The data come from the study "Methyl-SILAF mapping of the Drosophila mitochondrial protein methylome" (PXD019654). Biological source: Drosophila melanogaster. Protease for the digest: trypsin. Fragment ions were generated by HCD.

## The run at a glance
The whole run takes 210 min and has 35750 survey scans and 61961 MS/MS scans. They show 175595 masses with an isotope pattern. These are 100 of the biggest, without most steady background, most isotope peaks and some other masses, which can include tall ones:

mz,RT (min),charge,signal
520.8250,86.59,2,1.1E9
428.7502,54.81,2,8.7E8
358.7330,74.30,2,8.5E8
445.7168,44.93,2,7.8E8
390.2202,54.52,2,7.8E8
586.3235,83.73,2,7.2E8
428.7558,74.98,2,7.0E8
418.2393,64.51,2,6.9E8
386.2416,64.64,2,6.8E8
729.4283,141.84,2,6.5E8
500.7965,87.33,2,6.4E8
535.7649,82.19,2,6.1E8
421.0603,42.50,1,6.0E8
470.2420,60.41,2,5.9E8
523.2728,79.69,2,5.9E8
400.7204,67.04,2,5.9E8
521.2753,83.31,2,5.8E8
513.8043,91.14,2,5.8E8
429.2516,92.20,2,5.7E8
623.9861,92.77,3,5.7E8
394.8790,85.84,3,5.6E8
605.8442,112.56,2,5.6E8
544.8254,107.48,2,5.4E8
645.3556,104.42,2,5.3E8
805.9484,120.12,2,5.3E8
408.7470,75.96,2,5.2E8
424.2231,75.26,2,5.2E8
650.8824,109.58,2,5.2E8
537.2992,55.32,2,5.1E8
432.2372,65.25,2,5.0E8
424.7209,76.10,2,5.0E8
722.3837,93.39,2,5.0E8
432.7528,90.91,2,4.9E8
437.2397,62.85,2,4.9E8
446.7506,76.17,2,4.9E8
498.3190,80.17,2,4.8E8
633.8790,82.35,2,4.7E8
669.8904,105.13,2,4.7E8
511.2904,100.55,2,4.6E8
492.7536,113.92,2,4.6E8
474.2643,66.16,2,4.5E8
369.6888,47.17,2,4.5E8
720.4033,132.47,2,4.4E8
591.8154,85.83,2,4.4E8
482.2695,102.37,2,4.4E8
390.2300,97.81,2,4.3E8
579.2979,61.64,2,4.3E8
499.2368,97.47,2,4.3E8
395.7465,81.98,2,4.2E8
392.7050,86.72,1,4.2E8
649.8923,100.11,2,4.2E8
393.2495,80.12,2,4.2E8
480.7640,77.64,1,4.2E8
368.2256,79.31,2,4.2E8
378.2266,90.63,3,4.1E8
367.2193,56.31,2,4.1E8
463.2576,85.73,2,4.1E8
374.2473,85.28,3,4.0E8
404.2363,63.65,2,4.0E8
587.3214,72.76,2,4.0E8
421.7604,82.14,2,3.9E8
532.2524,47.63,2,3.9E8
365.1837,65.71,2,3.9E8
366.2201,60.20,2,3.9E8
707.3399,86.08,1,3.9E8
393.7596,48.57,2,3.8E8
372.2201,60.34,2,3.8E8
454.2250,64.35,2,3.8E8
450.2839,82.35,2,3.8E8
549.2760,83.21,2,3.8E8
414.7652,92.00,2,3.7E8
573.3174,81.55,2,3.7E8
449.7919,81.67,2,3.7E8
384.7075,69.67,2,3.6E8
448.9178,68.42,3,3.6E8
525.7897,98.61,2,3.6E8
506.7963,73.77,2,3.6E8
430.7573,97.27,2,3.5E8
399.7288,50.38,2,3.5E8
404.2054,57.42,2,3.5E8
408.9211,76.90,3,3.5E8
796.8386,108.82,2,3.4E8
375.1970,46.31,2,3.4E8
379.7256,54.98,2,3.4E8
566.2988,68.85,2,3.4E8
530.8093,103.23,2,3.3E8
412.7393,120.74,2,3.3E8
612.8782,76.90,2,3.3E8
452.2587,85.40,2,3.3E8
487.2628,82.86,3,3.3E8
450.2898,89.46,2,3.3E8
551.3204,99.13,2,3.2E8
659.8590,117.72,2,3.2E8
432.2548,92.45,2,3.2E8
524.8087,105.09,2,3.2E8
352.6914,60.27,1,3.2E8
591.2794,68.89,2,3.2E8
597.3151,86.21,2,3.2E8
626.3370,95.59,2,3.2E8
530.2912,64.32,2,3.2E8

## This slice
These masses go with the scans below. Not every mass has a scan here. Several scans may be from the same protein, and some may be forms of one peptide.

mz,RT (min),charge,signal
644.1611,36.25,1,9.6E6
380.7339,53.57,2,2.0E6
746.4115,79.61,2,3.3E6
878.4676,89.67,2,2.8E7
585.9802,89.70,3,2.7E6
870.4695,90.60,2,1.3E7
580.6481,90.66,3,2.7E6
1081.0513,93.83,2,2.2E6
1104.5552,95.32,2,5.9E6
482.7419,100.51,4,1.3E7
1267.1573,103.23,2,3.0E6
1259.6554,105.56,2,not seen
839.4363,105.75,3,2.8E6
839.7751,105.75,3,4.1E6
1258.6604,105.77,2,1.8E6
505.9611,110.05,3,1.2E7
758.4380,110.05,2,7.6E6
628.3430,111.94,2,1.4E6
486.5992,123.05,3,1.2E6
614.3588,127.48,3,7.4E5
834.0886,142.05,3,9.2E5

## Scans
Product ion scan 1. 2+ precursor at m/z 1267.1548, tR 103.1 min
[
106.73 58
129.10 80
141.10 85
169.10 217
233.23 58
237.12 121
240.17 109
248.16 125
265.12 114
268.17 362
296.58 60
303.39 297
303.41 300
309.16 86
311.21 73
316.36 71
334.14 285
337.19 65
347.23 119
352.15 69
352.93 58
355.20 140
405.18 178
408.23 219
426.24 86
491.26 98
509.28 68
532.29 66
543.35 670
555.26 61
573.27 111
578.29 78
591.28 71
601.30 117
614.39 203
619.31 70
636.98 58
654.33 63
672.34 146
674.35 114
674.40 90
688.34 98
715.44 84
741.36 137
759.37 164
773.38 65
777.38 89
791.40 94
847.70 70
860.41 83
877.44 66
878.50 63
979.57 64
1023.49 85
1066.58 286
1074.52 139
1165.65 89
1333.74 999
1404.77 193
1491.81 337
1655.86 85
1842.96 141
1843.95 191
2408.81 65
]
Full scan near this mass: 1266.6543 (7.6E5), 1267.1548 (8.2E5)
Ranked matches:
- TYSAPAVSTYSAPAVSTYTAPVVTK selected as M+1	secure
Annotation:
y2 248.16
y3 347.23
y5 543.35
y6 614.39
y7 715.44
y8 878.50
y10 1066.58
y11 1165.65
y13 1333.74
y14 1404.77
y15 1491.81
y18 1842.96
b2 265.12
b3 352.15
b6 591.28
b8 777.38
y1-H2O 129.10
b3-H2O 334.14
b4-H2O 405.18
b6-H2O 573.27
b7-H2O 672.34
b8-H2O 759.37
b10-H2O 1023.49
a2 237.12
internal AP-CO 141.10
internal AP 169.10
internal PAV 268.17
internal PAVS 355.20
internal PAVSTY 619.31
y18 isotope 1843.95

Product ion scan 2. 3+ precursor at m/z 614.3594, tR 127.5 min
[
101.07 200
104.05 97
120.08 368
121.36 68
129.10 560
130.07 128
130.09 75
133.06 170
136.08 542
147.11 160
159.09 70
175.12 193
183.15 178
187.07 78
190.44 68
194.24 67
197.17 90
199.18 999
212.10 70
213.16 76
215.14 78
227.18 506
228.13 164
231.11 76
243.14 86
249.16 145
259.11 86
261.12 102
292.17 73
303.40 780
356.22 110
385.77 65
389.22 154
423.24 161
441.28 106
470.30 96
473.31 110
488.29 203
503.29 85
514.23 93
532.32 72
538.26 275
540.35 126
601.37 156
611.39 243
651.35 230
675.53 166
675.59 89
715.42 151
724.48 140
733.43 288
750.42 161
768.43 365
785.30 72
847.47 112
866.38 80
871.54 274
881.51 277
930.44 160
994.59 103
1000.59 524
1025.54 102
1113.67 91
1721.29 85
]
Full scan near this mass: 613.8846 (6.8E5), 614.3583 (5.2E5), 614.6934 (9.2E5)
Ranked matches:
- KLLDPNSILNPYKVLN	probable
Annotation:
y1 133.06
y4 473.31
y6 733.43
y7 847.47
b4 470.30
b7 768.43
b8 881.51
b9 994.59
y2-H2O 228.13
b7-H2O 750.42
immonium Y 136.08

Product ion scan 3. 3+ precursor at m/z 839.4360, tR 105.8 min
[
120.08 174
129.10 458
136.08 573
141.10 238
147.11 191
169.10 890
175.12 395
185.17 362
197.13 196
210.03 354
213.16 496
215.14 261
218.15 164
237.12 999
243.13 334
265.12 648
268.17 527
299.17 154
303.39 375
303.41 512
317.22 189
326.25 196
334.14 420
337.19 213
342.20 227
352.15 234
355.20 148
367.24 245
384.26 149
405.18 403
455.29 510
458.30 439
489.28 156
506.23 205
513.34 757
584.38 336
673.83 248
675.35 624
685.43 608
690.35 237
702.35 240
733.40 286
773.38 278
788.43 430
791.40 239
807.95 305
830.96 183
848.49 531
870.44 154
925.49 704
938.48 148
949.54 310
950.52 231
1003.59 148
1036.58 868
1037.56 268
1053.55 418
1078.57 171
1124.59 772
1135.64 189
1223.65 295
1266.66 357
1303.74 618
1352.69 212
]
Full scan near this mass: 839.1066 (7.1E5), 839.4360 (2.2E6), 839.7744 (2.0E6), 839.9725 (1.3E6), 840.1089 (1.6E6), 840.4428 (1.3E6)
Ranked matches:
- TYSAPAVSTYTAPAVSTYTAPVVAK	secure
Annotation:
y1 147.11
y2 218.15
y3 317.22
y5 513.34
y6 584.38
y7 685.43
y8 848.49
y9 949.54
y10 1036.58
y11 1135.64
y13 1303.74
b2 265.12
b3 352.15
b7 690.35
y1-H2O 129.10
b3-H2O 334.14
b4-H2O 405.18
a2 237.12
internal PAV 268.17
internal PAVS 355.20
internal APVV 367.24
immonium Y 136.08

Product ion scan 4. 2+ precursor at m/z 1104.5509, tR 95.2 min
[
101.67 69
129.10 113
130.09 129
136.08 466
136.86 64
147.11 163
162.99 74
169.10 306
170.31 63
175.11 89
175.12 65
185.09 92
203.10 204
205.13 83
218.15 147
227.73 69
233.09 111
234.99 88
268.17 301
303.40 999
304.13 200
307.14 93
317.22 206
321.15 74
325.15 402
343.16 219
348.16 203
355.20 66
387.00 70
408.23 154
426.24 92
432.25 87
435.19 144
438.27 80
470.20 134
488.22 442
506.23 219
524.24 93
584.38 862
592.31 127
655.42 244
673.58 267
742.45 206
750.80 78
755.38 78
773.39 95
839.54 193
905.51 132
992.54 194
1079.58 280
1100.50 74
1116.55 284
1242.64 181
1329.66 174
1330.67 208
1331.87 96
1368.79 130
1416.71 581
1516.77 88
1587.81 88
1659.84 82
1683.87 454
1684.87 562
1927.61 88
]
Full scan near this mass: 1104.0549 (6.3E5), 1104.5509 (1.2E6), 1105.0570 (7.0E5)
Ranked matches:
- TTYSAPAVSSYSSYSAPAVVAK selected as M+1	secure
Annotation:
y1 147.11
y2 218.15
y3 317.22
y6 584.38
y7 655.42
y8 742.45
y9 905.51
y10 992.54
y11 1079.58
y12 1242.64
y13 1329.66
y14 1416.71
y17 1683.87
b2 203.10
b5 524.24
y1-H2O 129.10
y1-NH3 130.09
b2-H2O 185.09
b3-H2O 348.16
b4-H2O 435.19
b5-H2O 506.23
b8-H2O 773.39
a2 175.11
internal AP 169.10
internal PAV 268.17
internal PAVS 355.20
internal PAVVA 438.27
immonium Y 136.08
y13 isotope 1330.67
y17 isotope 1684.87

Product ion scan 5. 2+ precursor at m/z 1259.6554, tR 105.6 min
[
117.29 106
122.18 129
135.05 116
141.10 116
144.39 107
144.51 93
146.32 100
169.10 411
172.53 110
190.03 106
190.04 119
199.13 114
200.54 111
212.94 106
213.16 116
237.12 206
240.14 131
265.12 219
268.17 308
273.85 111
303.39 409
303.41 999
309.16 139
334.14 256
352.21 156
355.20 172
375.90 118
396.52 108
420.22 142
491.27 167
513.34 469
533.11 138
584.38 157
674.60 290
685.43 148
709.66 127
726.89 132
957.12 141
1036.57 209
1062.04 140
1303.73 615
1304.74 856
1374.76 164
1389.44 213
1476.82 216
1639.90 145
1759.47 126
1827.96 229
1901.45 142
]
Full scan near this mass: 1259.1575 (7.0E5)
Ranked matches:
- TYSAPAVSTYTAPAVSTYTAPVVAK selected as M+2	probable
Annotation:
y5 513.34
y6 584.38
y7 685.43
y10 1036.57
y13 1303.73
y14 1374.76
b2 265.12
b3-H2O 334.14
a2 237.12
internal APA 240.14
internal PAV 268.17
internal PAVS 355.20
y13 isotope 1304.74

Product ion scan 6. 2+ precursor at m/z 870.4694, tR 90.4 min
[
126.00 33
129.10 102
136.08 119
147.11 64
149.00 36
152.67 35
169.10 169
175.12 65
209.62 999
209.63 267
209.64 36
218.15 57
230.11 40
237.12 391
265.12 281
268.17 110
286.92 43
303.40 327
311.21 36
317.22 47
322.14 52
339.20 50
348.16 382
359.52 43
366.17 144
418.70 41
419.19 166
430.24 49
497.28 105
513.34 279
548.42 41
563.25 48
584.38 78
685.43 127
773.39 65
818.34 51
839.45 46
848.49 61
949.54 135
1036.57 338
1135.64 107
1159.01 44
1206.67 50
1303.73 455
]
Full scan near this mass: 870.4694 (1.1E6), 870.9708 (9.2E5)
Against scan 3, the neutral mass is about 776.36 Da lighter. Shared peaks include scan 3's y5, y6, y7, y8, y9, y10, y11 and y13.
Ranked matches:
- TYTAPAVSTYTAPVVAK	secure
Annotation:
y1 147.11
y2 218.15
y3 317.22
y5 513.34
y6 584.38
y7 685.43
y8 848.49
y9 949.54
y10 1036.57
y11 1135.64
y12 1206.67
y13 1303.73
b2 265.12
b3 366.17
y1-H2O 129.10
b3-H2O 348.16
b4-H2O 419.19
b8-H2O 773.39
a2 237.12
internal AP 169.10
internal PAV 268.17
internal APAV 339.20
immonium Y 136.08

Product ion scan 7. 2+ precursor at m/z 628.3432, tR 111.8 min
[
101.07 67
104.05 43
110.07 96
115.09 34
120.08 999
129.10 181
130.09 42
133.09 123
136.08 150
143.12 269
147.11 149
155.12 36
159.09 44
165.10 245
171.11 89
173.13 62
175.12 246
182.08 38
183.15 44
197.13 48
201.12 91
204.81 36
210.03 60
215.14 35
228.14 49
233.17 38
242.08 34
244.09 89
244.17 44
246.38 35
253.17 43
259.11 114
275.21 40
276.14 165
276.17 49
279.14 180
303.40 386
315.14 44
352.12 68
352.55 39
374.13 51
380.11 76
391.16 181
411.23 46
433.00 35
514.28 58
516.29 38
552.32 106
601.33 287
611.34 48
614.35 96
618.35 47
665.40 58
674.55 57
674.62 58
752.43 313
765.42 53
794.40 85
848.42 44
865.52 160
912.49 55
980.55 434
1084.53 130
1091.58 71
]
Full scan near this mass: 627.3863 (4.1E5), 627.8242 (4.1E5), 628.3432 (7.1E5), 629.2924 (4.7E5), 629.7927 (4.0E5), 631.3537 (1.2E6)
Ranked matches:
- FQDISLYITR	secure
Annotation:
y1 175.12
y2 276.17
y4 552.32
y5 665.40
y6 752.43
y7 865.52
y8 980.55
b2 276.14
b3 391.16
y9-NH3 1091.58
b2-NH3 259.11
b3-NH3 374.13
internal IS-CO 173.13
internal IT-H2O 197.13
internal IS 201.12
internal IT 215.14
internal QD 244.09
immonium Q 101.07
immonium F 120.08
immonium Y 136.08

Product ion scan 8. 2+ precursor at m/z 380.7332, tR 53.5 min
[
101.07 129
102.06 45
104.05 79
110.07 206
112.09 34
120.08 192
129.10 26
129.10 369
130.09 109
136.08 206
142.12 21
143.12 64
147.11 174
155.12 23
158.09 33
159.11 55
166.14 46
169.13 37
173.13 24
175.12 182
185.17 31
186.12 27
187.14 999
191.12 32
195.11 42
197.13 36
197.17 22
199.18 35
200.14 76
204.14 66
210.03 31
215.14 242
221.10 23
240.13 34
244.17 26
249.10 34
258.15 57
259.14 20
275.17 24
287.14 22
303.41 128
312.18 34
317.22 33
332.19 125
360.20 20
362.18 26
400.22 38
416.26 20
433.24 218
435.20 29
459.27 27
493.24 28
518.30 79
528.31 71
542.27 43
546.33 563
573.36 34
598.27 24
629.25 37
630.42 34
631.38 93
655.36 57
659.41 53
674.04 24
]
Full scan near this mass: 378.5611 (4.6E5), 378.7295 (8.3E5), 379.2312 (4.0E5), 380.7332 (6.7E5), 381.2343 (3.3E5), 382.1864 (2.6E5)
Ranked matches:
- TLLTGQK	secure
Annotation:
y1 147.11
y2 275.17
y3 332.19
y4 433.24
y5 546.33
y6 659.41
b2 215.14
y1-H2O 129.10
y1-NH3 130.09
y2-NH3 258.15
y5-H2O 528.31
b2-H2O 197.13
a2 187.14
internal TGQ 287.14
internal LTGQ 400.22
immonium Q 101.07

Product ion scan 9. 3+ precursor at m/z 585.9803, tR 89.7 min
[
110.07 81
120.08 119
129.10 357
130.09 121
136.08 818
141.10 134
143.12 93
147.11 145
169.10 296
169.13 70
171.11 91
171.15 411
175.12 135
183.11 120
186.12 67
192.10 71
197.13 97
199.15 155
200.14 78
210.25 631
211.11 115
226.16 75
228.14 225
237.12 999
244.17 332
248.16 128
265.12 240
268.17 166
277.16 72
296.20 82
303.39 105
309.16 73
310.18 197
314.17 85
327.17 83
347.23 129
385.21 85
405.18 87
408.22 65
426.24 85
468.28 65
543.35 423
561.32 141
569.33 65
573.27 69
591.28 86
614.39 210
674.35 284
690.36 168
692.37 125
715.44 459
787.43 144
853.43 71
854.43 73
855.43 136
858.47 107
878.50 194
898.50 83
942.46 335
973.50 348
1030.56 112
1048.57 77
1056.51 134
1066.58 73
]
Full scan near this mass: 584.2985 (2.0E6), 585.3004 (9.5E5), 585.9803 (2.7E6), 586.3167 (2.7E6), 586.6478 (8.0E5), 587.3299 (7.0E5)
Ranked matches:
- TYSAPAVSTYTAPVVTK	secure
Annotation:
y1 147.11
y2 248.16
y3 347.23
y5 543.35
y6 614.39
y7 715.44
y8 878.50
y10 1066.58
b2 265.12
b6 591.28
y1-H2O 129.10
y1-NH3 130.09
y10-H2O 1048.57
b4-H2O 405.18
b6-H2O 573.27
a2 237.12
internal PAV 268.17
internal PVV 296.20
internal SAPA 327.17
immonium Y 136.08
Probably co-isolated: VVDALGNAIDGK/2 at m/z 586.32, with b2 199.15, b3 314.17, b4 385.21, y7 674.35, y8 787.43, y9 858.47, y10 973.50

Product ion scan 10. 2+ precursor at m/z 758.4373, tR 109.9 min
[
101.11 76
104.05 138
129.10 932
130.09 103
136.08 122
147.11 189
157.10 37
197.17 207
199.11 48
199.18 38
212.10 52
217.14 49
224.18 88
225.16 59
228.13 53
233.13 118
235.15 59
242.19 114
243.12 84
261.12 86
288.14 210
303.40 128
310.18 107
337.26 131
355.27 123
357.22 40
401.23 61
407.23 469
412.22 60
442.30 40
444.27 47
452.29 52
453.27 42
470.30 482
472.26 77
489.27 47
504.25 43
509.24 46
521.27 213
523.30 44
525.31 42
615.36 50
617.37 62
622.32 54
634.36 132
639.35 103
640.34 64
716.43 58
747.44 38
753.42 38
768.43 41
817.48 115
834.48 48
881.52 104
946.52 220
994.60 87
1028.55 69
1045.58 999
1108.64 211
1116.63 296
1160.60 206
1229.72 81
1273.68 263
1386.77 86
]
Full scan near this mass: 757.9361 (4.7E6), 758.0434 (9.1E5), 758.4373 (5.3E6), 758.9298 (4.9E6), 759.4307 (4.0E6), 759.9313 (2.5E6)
Ranked matches:
- KLLDPNSILNPYK selected as M+1	secure
Annotation:
y1 147.11
y2 310.18
y3 407.23
y4 521.27
y5 634.36
y6 747.44
y7 834.48
y9 1045.58
y9^2 523.30
y10 1160.60
y11 1273.68
y12 1386.77
b2 242.19
b3 355.27
b4 470.30
b7 768.43
b8 881.52
b9 994.60
b10 1108.64
y1-H2O 129.10
y1-NH3 130.09
y4-NH3 504.25
y9-NH3 1028.55
b2-H2O 224.18
b2-NH3 225.16
b3-H2O 337.26
b4-H2O 452.29
b4-NH3 453.27
a1 101.11
a4 442.30
internal PN 212.10
internal LN 228.13
internal PY-CO 233.13
internal PY 261.12
internal PNSI 412.22
internal PNSIL 525.31
internal PNSILN 639.35
immonium Y 136.08

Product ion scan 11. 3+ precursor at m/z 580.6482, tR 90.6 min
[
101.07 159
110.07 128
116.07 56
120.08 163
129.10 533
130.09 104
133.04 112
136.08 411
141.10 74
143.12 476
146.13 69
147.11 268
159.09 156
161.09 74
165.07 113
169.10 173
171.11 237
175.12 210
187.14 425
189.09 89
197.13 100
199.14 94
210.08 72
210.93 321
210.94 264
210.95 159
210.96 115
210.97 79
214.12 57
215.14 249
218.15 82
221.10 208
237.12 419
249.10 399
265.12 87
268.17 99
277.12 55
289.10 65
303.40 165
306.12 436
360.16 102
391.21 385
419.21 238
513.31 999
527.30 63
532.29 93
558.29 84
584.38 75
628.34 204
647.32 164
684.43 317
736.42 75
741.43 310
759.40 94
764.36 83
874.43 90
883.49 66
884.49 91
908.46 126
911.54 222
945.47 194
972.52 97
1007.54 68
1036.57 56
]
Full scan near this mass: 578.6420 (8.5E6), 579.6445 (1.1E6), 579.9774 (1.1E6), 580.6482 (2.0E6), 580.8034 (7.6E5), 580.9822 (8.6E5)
Same neutral mass as scan 6, in a different charge state and at about the same time. Recurring here: that scan's b2, y1, y2, y6 and y10.
Ranked matches:
- TYTAPAVSTYTAPVVAK	probable
Annotation:
y1 147.11
y2 218.15
y6 584.38
y10 1036.57
b2 265.12
y1-H2O 129.10
y1-NH3 130.09
b9-H2O 874.43
a2 237.12
immonium Y 136.08

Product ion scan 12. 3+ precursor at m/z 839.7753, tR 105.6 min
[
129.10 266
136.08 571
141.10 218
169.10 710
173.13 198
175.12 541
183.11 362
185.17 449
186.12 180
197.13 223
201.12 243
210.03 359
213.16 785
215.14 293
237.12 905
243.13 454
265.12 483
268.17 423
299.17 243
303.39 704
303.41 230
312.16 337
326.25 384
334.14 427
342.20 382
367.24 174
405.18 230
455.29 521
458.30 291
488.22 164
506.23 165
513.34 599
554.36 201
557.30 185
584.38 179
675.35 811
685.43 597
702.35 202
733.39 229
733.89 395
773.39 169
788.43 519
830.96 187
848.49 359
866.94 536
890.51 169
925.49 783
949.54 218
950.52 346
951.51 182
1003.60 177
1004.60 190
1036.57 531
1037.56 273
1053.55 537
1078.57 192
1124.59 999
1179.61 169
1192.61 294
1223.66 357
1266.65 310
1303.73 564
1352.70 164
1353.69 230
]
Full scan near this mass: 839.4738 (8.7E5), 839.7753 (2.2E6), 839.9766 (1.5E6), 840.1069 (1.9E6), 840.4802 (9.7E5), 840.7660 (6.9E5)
Ranked matches:
- TYSAPAVSTYTAPAVSTYTAPVVAK selected as M+1	probable
Annotation:
y5 513.34
y6 584.38
y7 685.43
y8 848.49
y9 949.54
y10 1036.57
y13 1303.73
b2 265.12
y1-H2O 129.10
y2-NH3 201.12
b3-H2O 334.14
b4-H2O 405.18
a2 237.12
internal PAV 268.17
internal APVV 367.24
immonium Y 136.08

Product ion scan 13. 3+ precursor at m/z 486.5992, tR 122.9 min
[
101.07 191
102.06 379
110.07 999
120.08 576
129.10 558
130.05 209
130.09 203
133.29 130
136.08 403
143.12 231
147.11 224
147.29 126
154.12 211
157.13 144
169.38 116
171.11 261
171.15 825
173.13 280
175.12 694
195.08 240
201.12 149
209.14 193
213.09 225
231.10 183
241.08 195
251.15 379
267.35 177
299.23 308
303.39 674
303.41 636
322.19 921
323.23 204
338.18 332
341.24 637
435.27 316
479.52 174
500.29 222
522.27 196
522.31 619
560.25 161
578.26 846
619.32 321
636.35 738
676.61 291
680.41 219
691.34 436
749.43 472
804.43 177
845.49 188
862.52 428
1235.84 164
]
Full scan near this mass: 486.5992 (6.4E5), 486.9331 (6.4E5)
Ranked matches:
- EETVHLLNSLFR	secure
Annotation:
y1 175.12
y2 322.19
y3 435.27
y4 522.31
y5 636.35
y6 749.43
y7 862.52
y8^2 500.29
y5-NH3 619.32
y7-NH3 845.49
b2-H2O 241.08
b5-H2O 578.26
b6-H2O 691.34
b7-H2O 804.43
a1 102.06
a2 231.10
internal TV-CO 173.13
internal TV 201.12
internal HL 251.15
internal TVH 338.18
immonium H 110.07
immonium F 120.08

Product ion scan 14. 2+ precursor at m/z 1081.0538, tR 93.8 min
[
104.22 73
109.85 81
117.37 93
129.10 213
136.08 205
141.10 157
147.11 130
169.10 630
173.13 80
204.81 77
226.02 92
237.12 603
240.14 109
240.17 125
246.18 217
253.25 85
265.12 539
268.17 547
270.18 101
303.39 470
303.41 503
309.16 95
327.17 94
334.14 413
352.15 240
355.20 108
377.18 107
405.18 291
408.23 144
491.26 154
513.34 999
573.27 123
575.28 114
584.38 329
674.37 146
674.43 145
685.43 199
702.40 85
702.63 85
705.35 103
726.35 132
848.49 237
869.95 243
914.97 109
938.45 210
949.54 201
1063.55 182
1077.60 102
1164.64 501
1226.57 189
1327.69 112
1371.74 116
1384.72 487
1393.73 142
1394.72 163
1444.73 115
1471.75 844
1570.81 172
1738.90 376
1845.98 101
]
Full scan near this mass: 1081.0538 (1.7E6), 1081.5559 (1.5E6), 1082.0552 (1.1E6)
Ranked matches:
- TYSAPAVSGYSQTYTAPAVVK	secure
Annotation:
y1 147.11
y2 246.18
y5 513.34
y6 584.38
y7 685.43
y8 848.49
y9 949.54
y10 1077.60
y11 1164.64
y12 1327.69
y13 1384.72
y14 1471.75
y15 1570.81
y17 1738.90
y17^2 869.95
b2 265.12
b3 352.15
y1-H2O 129.10
b3-H2O 334.14
b4-H2O 405.18
b6-H2O 573.27
a2 237.12
internal AP-CO 141.10
internal AP 169.10
internal APA 240.14
internal PAV 268.17
internal AVV 270.18
internal SAPA 327.17
internal PAVS 355.20
internal PAVSGY 575.28
immonium Y 136.08

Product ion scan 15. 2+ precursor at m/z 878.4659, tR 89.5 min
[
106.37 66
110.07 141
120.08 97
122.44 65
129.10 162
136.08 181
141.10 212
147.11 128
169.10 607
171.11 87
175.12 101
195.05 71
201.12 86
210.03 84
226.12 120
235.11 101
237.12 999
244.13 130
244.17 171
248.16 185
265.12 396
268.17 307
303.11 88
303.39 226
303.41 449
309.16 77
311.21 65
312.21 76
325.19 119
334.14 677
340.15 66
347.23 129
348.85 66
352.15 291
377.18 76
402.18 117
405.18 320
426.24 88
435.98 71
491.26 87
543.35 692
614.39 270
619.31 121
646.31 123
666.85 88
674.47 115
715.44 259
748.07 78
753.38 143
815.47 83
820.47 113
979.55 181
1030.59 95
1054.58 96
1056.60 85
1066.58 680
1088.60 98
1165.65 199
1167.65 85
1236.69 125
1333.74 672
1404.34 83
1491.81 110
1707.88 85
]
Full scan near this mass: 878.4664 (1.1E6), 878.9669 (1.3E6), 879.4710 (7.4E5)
Same neutral mass as scan 9, in a different charge state and at about the same time. Shared peaks include scan 9's b2, y1, y2, y3, y5, y6, y7 and y10.
Ranked matches:
- TYSAPAVSTYTAPVVTK	secure
Annotation:
y1 147.11
y2 248.16
y3 347.23
y5 543.35
y6 614.39
y7 715.44
y9 979.55
y10 1066.58
y11 1165.65
y12 1236.69
y13 1333.74
y15 1491.81
b2 265.12
b3 352.15
y1-H2O 129.10
b3-H2O 334.14
b4-H2O 405.18
a2 237.12
internal AP-CO 141.10
internal AP 169.10
internal AV 171.11
internal VT 201.12
internal PAV 268.17
internal PAVSTY 619.31
immonium Y 136.08

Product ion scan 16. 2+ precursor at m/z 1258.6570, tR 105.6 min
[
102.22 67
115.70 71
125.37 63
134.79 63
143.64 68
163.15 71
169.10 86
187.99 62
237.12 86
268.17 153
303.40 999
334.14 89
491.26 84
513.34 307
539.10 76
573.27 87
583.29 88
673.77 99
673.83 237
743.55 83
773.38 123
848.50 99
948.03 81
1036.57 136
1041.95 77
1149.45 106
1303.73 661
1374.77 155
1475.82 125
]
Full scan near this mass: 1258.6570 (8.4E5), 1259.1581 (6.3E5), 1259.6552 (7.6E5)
Same neutral mass as scan 3, in a different charge state and at about the same time. The peaks in common include that scan's y5, y8, y10 and y13.
Ranked matches:
- TYSAPAVSTYTAPAVSTYTAPVVAK	probable
Annotation:
y5 513.34
y8 848.50
y10 1036.57
y13 1303.73
y14 1374.77
y15 1475.82
b3-H2O 334.14
b6-H2O 573.27
a2 237.12
internal PAV 268.17

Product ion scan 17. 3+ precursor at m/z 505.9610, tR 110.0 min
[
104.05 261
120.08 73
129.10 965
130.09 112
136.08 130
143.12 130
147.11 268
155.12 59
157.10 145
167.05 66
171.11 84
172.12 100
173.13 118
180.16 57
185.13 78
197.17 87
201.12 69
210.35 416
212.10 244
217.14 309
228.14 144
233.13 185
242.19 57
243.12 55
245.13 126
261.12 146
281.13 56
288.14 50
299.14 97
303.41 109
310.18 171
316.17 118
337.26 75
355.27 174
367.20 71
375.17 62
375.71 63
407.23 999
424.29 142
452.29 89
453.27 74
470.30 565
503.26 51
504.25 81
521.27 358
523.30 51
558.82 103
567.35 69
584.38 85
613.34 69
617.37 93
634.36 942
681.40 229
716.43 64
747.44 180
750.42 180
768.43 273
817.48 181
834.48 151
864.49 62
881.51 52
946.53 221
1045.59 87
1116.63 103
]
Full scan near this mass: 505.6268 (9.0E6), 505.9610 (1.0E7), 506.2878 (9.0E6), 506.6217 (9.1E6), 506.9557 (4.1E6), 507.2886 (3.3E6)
Ranked matches:
- KLLDPNSILNPYK selected as M+1	secure
Annotation:
y1 147.11
y2 310.18
y3 407.23
y4 521.27
y5 634.36
y6 747.44
y7 834.48
b2 242.19
b3 355.27
b4 470.30
b5 567.35
b6 681.40
b7 768.43
b8 881.51
y1-H2O 129.10
y1-NH3 130.09
y4-H2O 503.26
y4-NH3 504.25
b3-H2O 337.26
b4-H2O 452.29
b4-NH3 453.27
b7-H2O 750.42
b7-H2O^2 375.71
b8-NH3 864.49
internal SI-CO 173.13
internal SI 201.12
internal PN 212.10
internal LN 228.14
internal PY-CO 233.13
internal PY 261.12
internal PNS-H2O 281.13
internal PNS 299.14
internal NPY 375.17
immonium Y 136.08

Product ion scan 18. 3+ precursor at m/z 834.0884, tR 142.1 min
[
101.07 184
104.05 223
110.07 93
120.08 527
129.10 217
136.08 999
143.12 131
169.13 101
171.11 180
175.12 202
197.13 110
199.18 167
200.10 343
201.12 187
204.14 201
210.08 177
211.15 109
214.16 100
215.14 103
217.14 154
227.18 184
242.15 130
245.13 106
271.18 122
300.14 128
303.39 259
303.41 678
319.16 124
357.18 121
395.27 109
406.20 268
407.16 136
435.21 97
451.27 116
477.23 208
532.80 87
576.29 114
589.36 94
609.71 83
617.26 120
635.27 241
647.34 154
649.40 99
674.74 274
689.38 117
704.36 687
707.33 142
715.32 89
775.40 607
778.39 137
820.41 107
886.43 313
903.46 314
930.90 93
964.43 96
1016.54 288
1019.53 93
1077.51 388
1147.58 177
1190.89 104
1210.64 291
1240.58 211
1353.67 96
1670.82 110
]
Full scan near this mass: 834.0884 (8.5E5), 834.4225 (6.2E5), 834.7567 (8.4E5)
Ranked matches:
- LLYEC(cam)VPMAYLMIQAGGLASDGK	secure
Annotation:
y2 204.14
y3 319.16
y4 406.20
y5 477.23
y7 647.34
y8 704.36
y9 775.40
y10 903.46
y11 1016.54
y12 1147.58
b2 227.18
b6 778.39
b9 1077.51
b10 1240.58
b11 1353.67
y1-H2O 129.10
y10-NH3 886.43
a2 199.18
internal GL-CO 143.12
internal VP-CO 169.13
internal GL 171.11
internal VP 197.13
internal QA 200.10
internal IQ-CO 214.16
internal LM-CO 217.14
internal IQ 242.15
internal LM 245.13
internal PMA 300.14
internal PMAYL 576.29
internal PMAYLM 707.33
immonium Q 101.07
immonium M 104.05
immonium Y 136.08

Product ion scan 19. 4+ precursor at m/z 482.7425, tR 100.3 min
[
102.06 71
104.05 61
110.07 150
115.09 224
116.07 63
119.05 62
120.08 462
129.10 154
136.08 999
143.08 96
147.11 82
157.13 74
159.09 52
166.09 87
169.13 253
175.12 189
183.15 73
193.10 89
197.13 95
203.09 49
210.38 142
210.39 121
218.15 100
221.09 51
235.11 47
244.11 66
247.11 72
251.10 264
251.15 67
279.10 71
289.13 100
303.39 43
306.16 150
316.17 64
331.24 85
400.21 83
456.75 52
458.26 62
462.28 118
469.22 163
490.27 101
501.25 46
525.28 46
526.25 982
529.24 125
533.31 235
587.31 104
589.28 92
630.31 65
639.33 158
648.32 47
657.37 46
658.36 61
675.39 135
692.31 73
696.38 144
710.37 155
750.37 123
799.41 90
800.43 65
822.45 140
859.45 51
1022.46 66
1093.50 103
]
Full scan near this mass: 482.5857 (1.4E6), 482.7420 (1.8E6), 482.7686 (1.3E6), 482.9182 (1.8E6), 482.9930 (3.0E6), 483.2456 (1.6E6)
Ranked matches:
- DYLHYSKDPVAIGYMR	secure
Annotation:
y1 175.12
y2 306.16
y3 469.22
y4 526.25
y5 639.33
y6 710.37
b2 279.10
b4 529.24
b5 692.31
b8 1022.46
y2-NH3 289.13
a2 251.10
a4 501.25
internal PV-CO 169.13
internal GY-CO 193.10
internal PV 197.13
internal GY 221.09
internal LH 251.15
immonium M 104.05
immonium H 110.07
immonium Y 136.08

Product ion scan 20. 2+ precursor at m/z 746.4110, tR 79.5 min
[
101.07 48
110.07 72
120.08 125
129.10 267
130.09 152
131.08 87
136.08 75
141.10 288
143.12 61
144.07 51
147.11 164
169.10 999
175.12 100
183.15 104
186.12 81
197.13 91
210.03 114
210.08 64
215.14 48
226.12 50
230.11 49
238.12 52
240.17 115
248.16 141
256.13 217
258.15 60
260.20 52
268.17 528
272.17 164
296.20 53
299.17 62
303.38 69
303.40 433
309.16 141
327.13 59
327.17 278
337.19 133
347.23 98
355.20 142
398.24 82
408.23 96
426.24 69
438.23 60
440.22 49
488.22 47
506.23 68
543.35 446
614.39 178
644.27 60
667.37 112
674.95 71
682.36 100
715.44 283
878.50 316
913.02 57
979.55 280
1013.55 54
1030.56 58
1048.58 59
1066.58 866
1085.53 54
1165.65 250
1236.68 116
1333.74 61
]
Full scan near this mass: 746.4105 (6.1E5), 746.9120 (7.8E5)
Against scan 15, this peptide measures about 264.11 Da lighter. Shared peaks include that scan's y5, y6, y7, y9, y10, y11, y12 and y13.
Ranked matches:
- SAPAVSTYTAPVVTK	secure
Annotation:
y1 147.11
y2 248.16
y3 347.23
y5 543.35
y6 614.39
y7 715.44
y8 878.50
y9 979.55
y10 1066.58
y11 1165.65
y12 1236.68
y13 1333.74
y13^2 667.37
b3 256.13
b4 327.17
b5 426.24
y1-H2O 129.10
y1-NH3 130.09
y10-H2O 1048.58
b3-H2O 238.12
b4-H2O 309.16
b5-H2O 408.23
a2 131.08
a4 299.17
a5 398.24
internal AP-CO 141.10
internal AP 169.10
internal PV 197.13
internal AVS 258.15
internal PAV 268.17
internal PVV 296.20
internal PAVS 355.20
immonium Y 136.08

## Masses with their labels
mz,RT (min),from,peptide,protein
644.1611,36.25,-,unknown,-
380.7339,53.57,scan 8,TLLTGQK,GH07914p (Q961T9)
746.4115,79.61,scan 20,SAPAVSTYTAPVVTK,RE22786p (Q8IR57)
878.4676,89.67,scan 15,TYSAPAVSTYTAPVVTK,RE22786p (Q8IR57)
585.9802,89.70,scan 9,TYSAPAVSTYTAPVVTK,RE22786p (Q8IR57)
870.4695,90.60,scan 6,TYTAPAVSTYTAPVVAK,RE22786p (Q8IR57)
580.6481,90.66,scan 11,TYTAPAVSTYTAPVVAK,RE22786p (Q8IR57)
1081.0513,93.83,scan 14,TYSAPAVSGYSQTYTAPAVVK,RE22786p (Q8IR57)
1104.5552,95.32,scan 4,TTYSAPAVSSYSSYSAPAVVAK selected as M+1,RE22786p (Q8IR57)
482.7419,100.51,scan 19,DYLHYSKDPVAIGYMR,"D-2-hydroxyglutarate dehydrogenase, mitochondrial (A0A0F6QCQ6)"
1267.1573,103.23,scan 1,TYSAPAVSTYSAPAVSTYTAPVVTK selected as M+1,RE22786p (Q8IR57)
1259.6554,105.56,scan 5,TYSAPAVSTYTAPAVSTYTAPVVAK selected as M+2,RE22786p (Q8IR57)
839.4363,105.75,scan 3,TYSAPAVSTYTAPAVSTYTAPVVAK,RE22786p (Q8IR57)
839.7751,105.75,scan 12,TYSAPAVSTYTAPAVSTYTAPVVAK selected as M+1,RE22786p (Q8IR57)
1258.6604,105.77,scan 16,TYSAPAVSTYTAPAVSTYTAPVVAK,RE22786p (Q8IR57)
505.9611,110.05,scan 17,KLLDPNSILNPYK selected as M+1,"D-2-hydroxyglutarate dehydrogenase, mitochondrial (A0A0F6QCQ6)"
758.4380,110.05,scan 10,KLLDPNSILNPYK selected as M+1,"D-2-hydroxyglutarate dehydrogenase, mitochondrial (A0A0F6QCQ6)"
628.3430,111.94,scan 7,FQDISLYITR,GH07914p (Q961T9)
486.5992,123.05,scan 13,EETVHLLNSLFR,GH07914p (Q961T9)
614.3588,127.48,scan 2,KLLDPNSILNPYKVLN,"D-2-hydroxyglutarate dehydrogenase, mitochondrial (A0A0F6QCQ6)"
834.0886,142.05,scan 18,LLYEC(cam)VPMAYLMIQAGGLASDGK,Fbp

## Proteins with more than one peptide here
- Scans 1, 3, 4, 5, 6, 9, 11, 12, 14, 15, 16 and 20: 7 peptides of RE22786p (Dmel\CG32603, Q8IR57). These scans cover residues 114-135, 153-190, 200-216, 226-250 and 269-293 of its 345 residues.
- Scans 2, 10, 17 and 19: 3 peptides of D-2-hydroxyglutarate dehydrogenase, mitochondrial (CG3835, A0A0F6QCQ6). These scans cover residues 499-514 and 518-533 of its 533 residues.
- Scans 7, 8 and 13: 3 peptides of GH07914p (BG:DS00941.11, Q961T9). These scans cover residues 42-53, 73-82 and 128-134 of its 170 residues.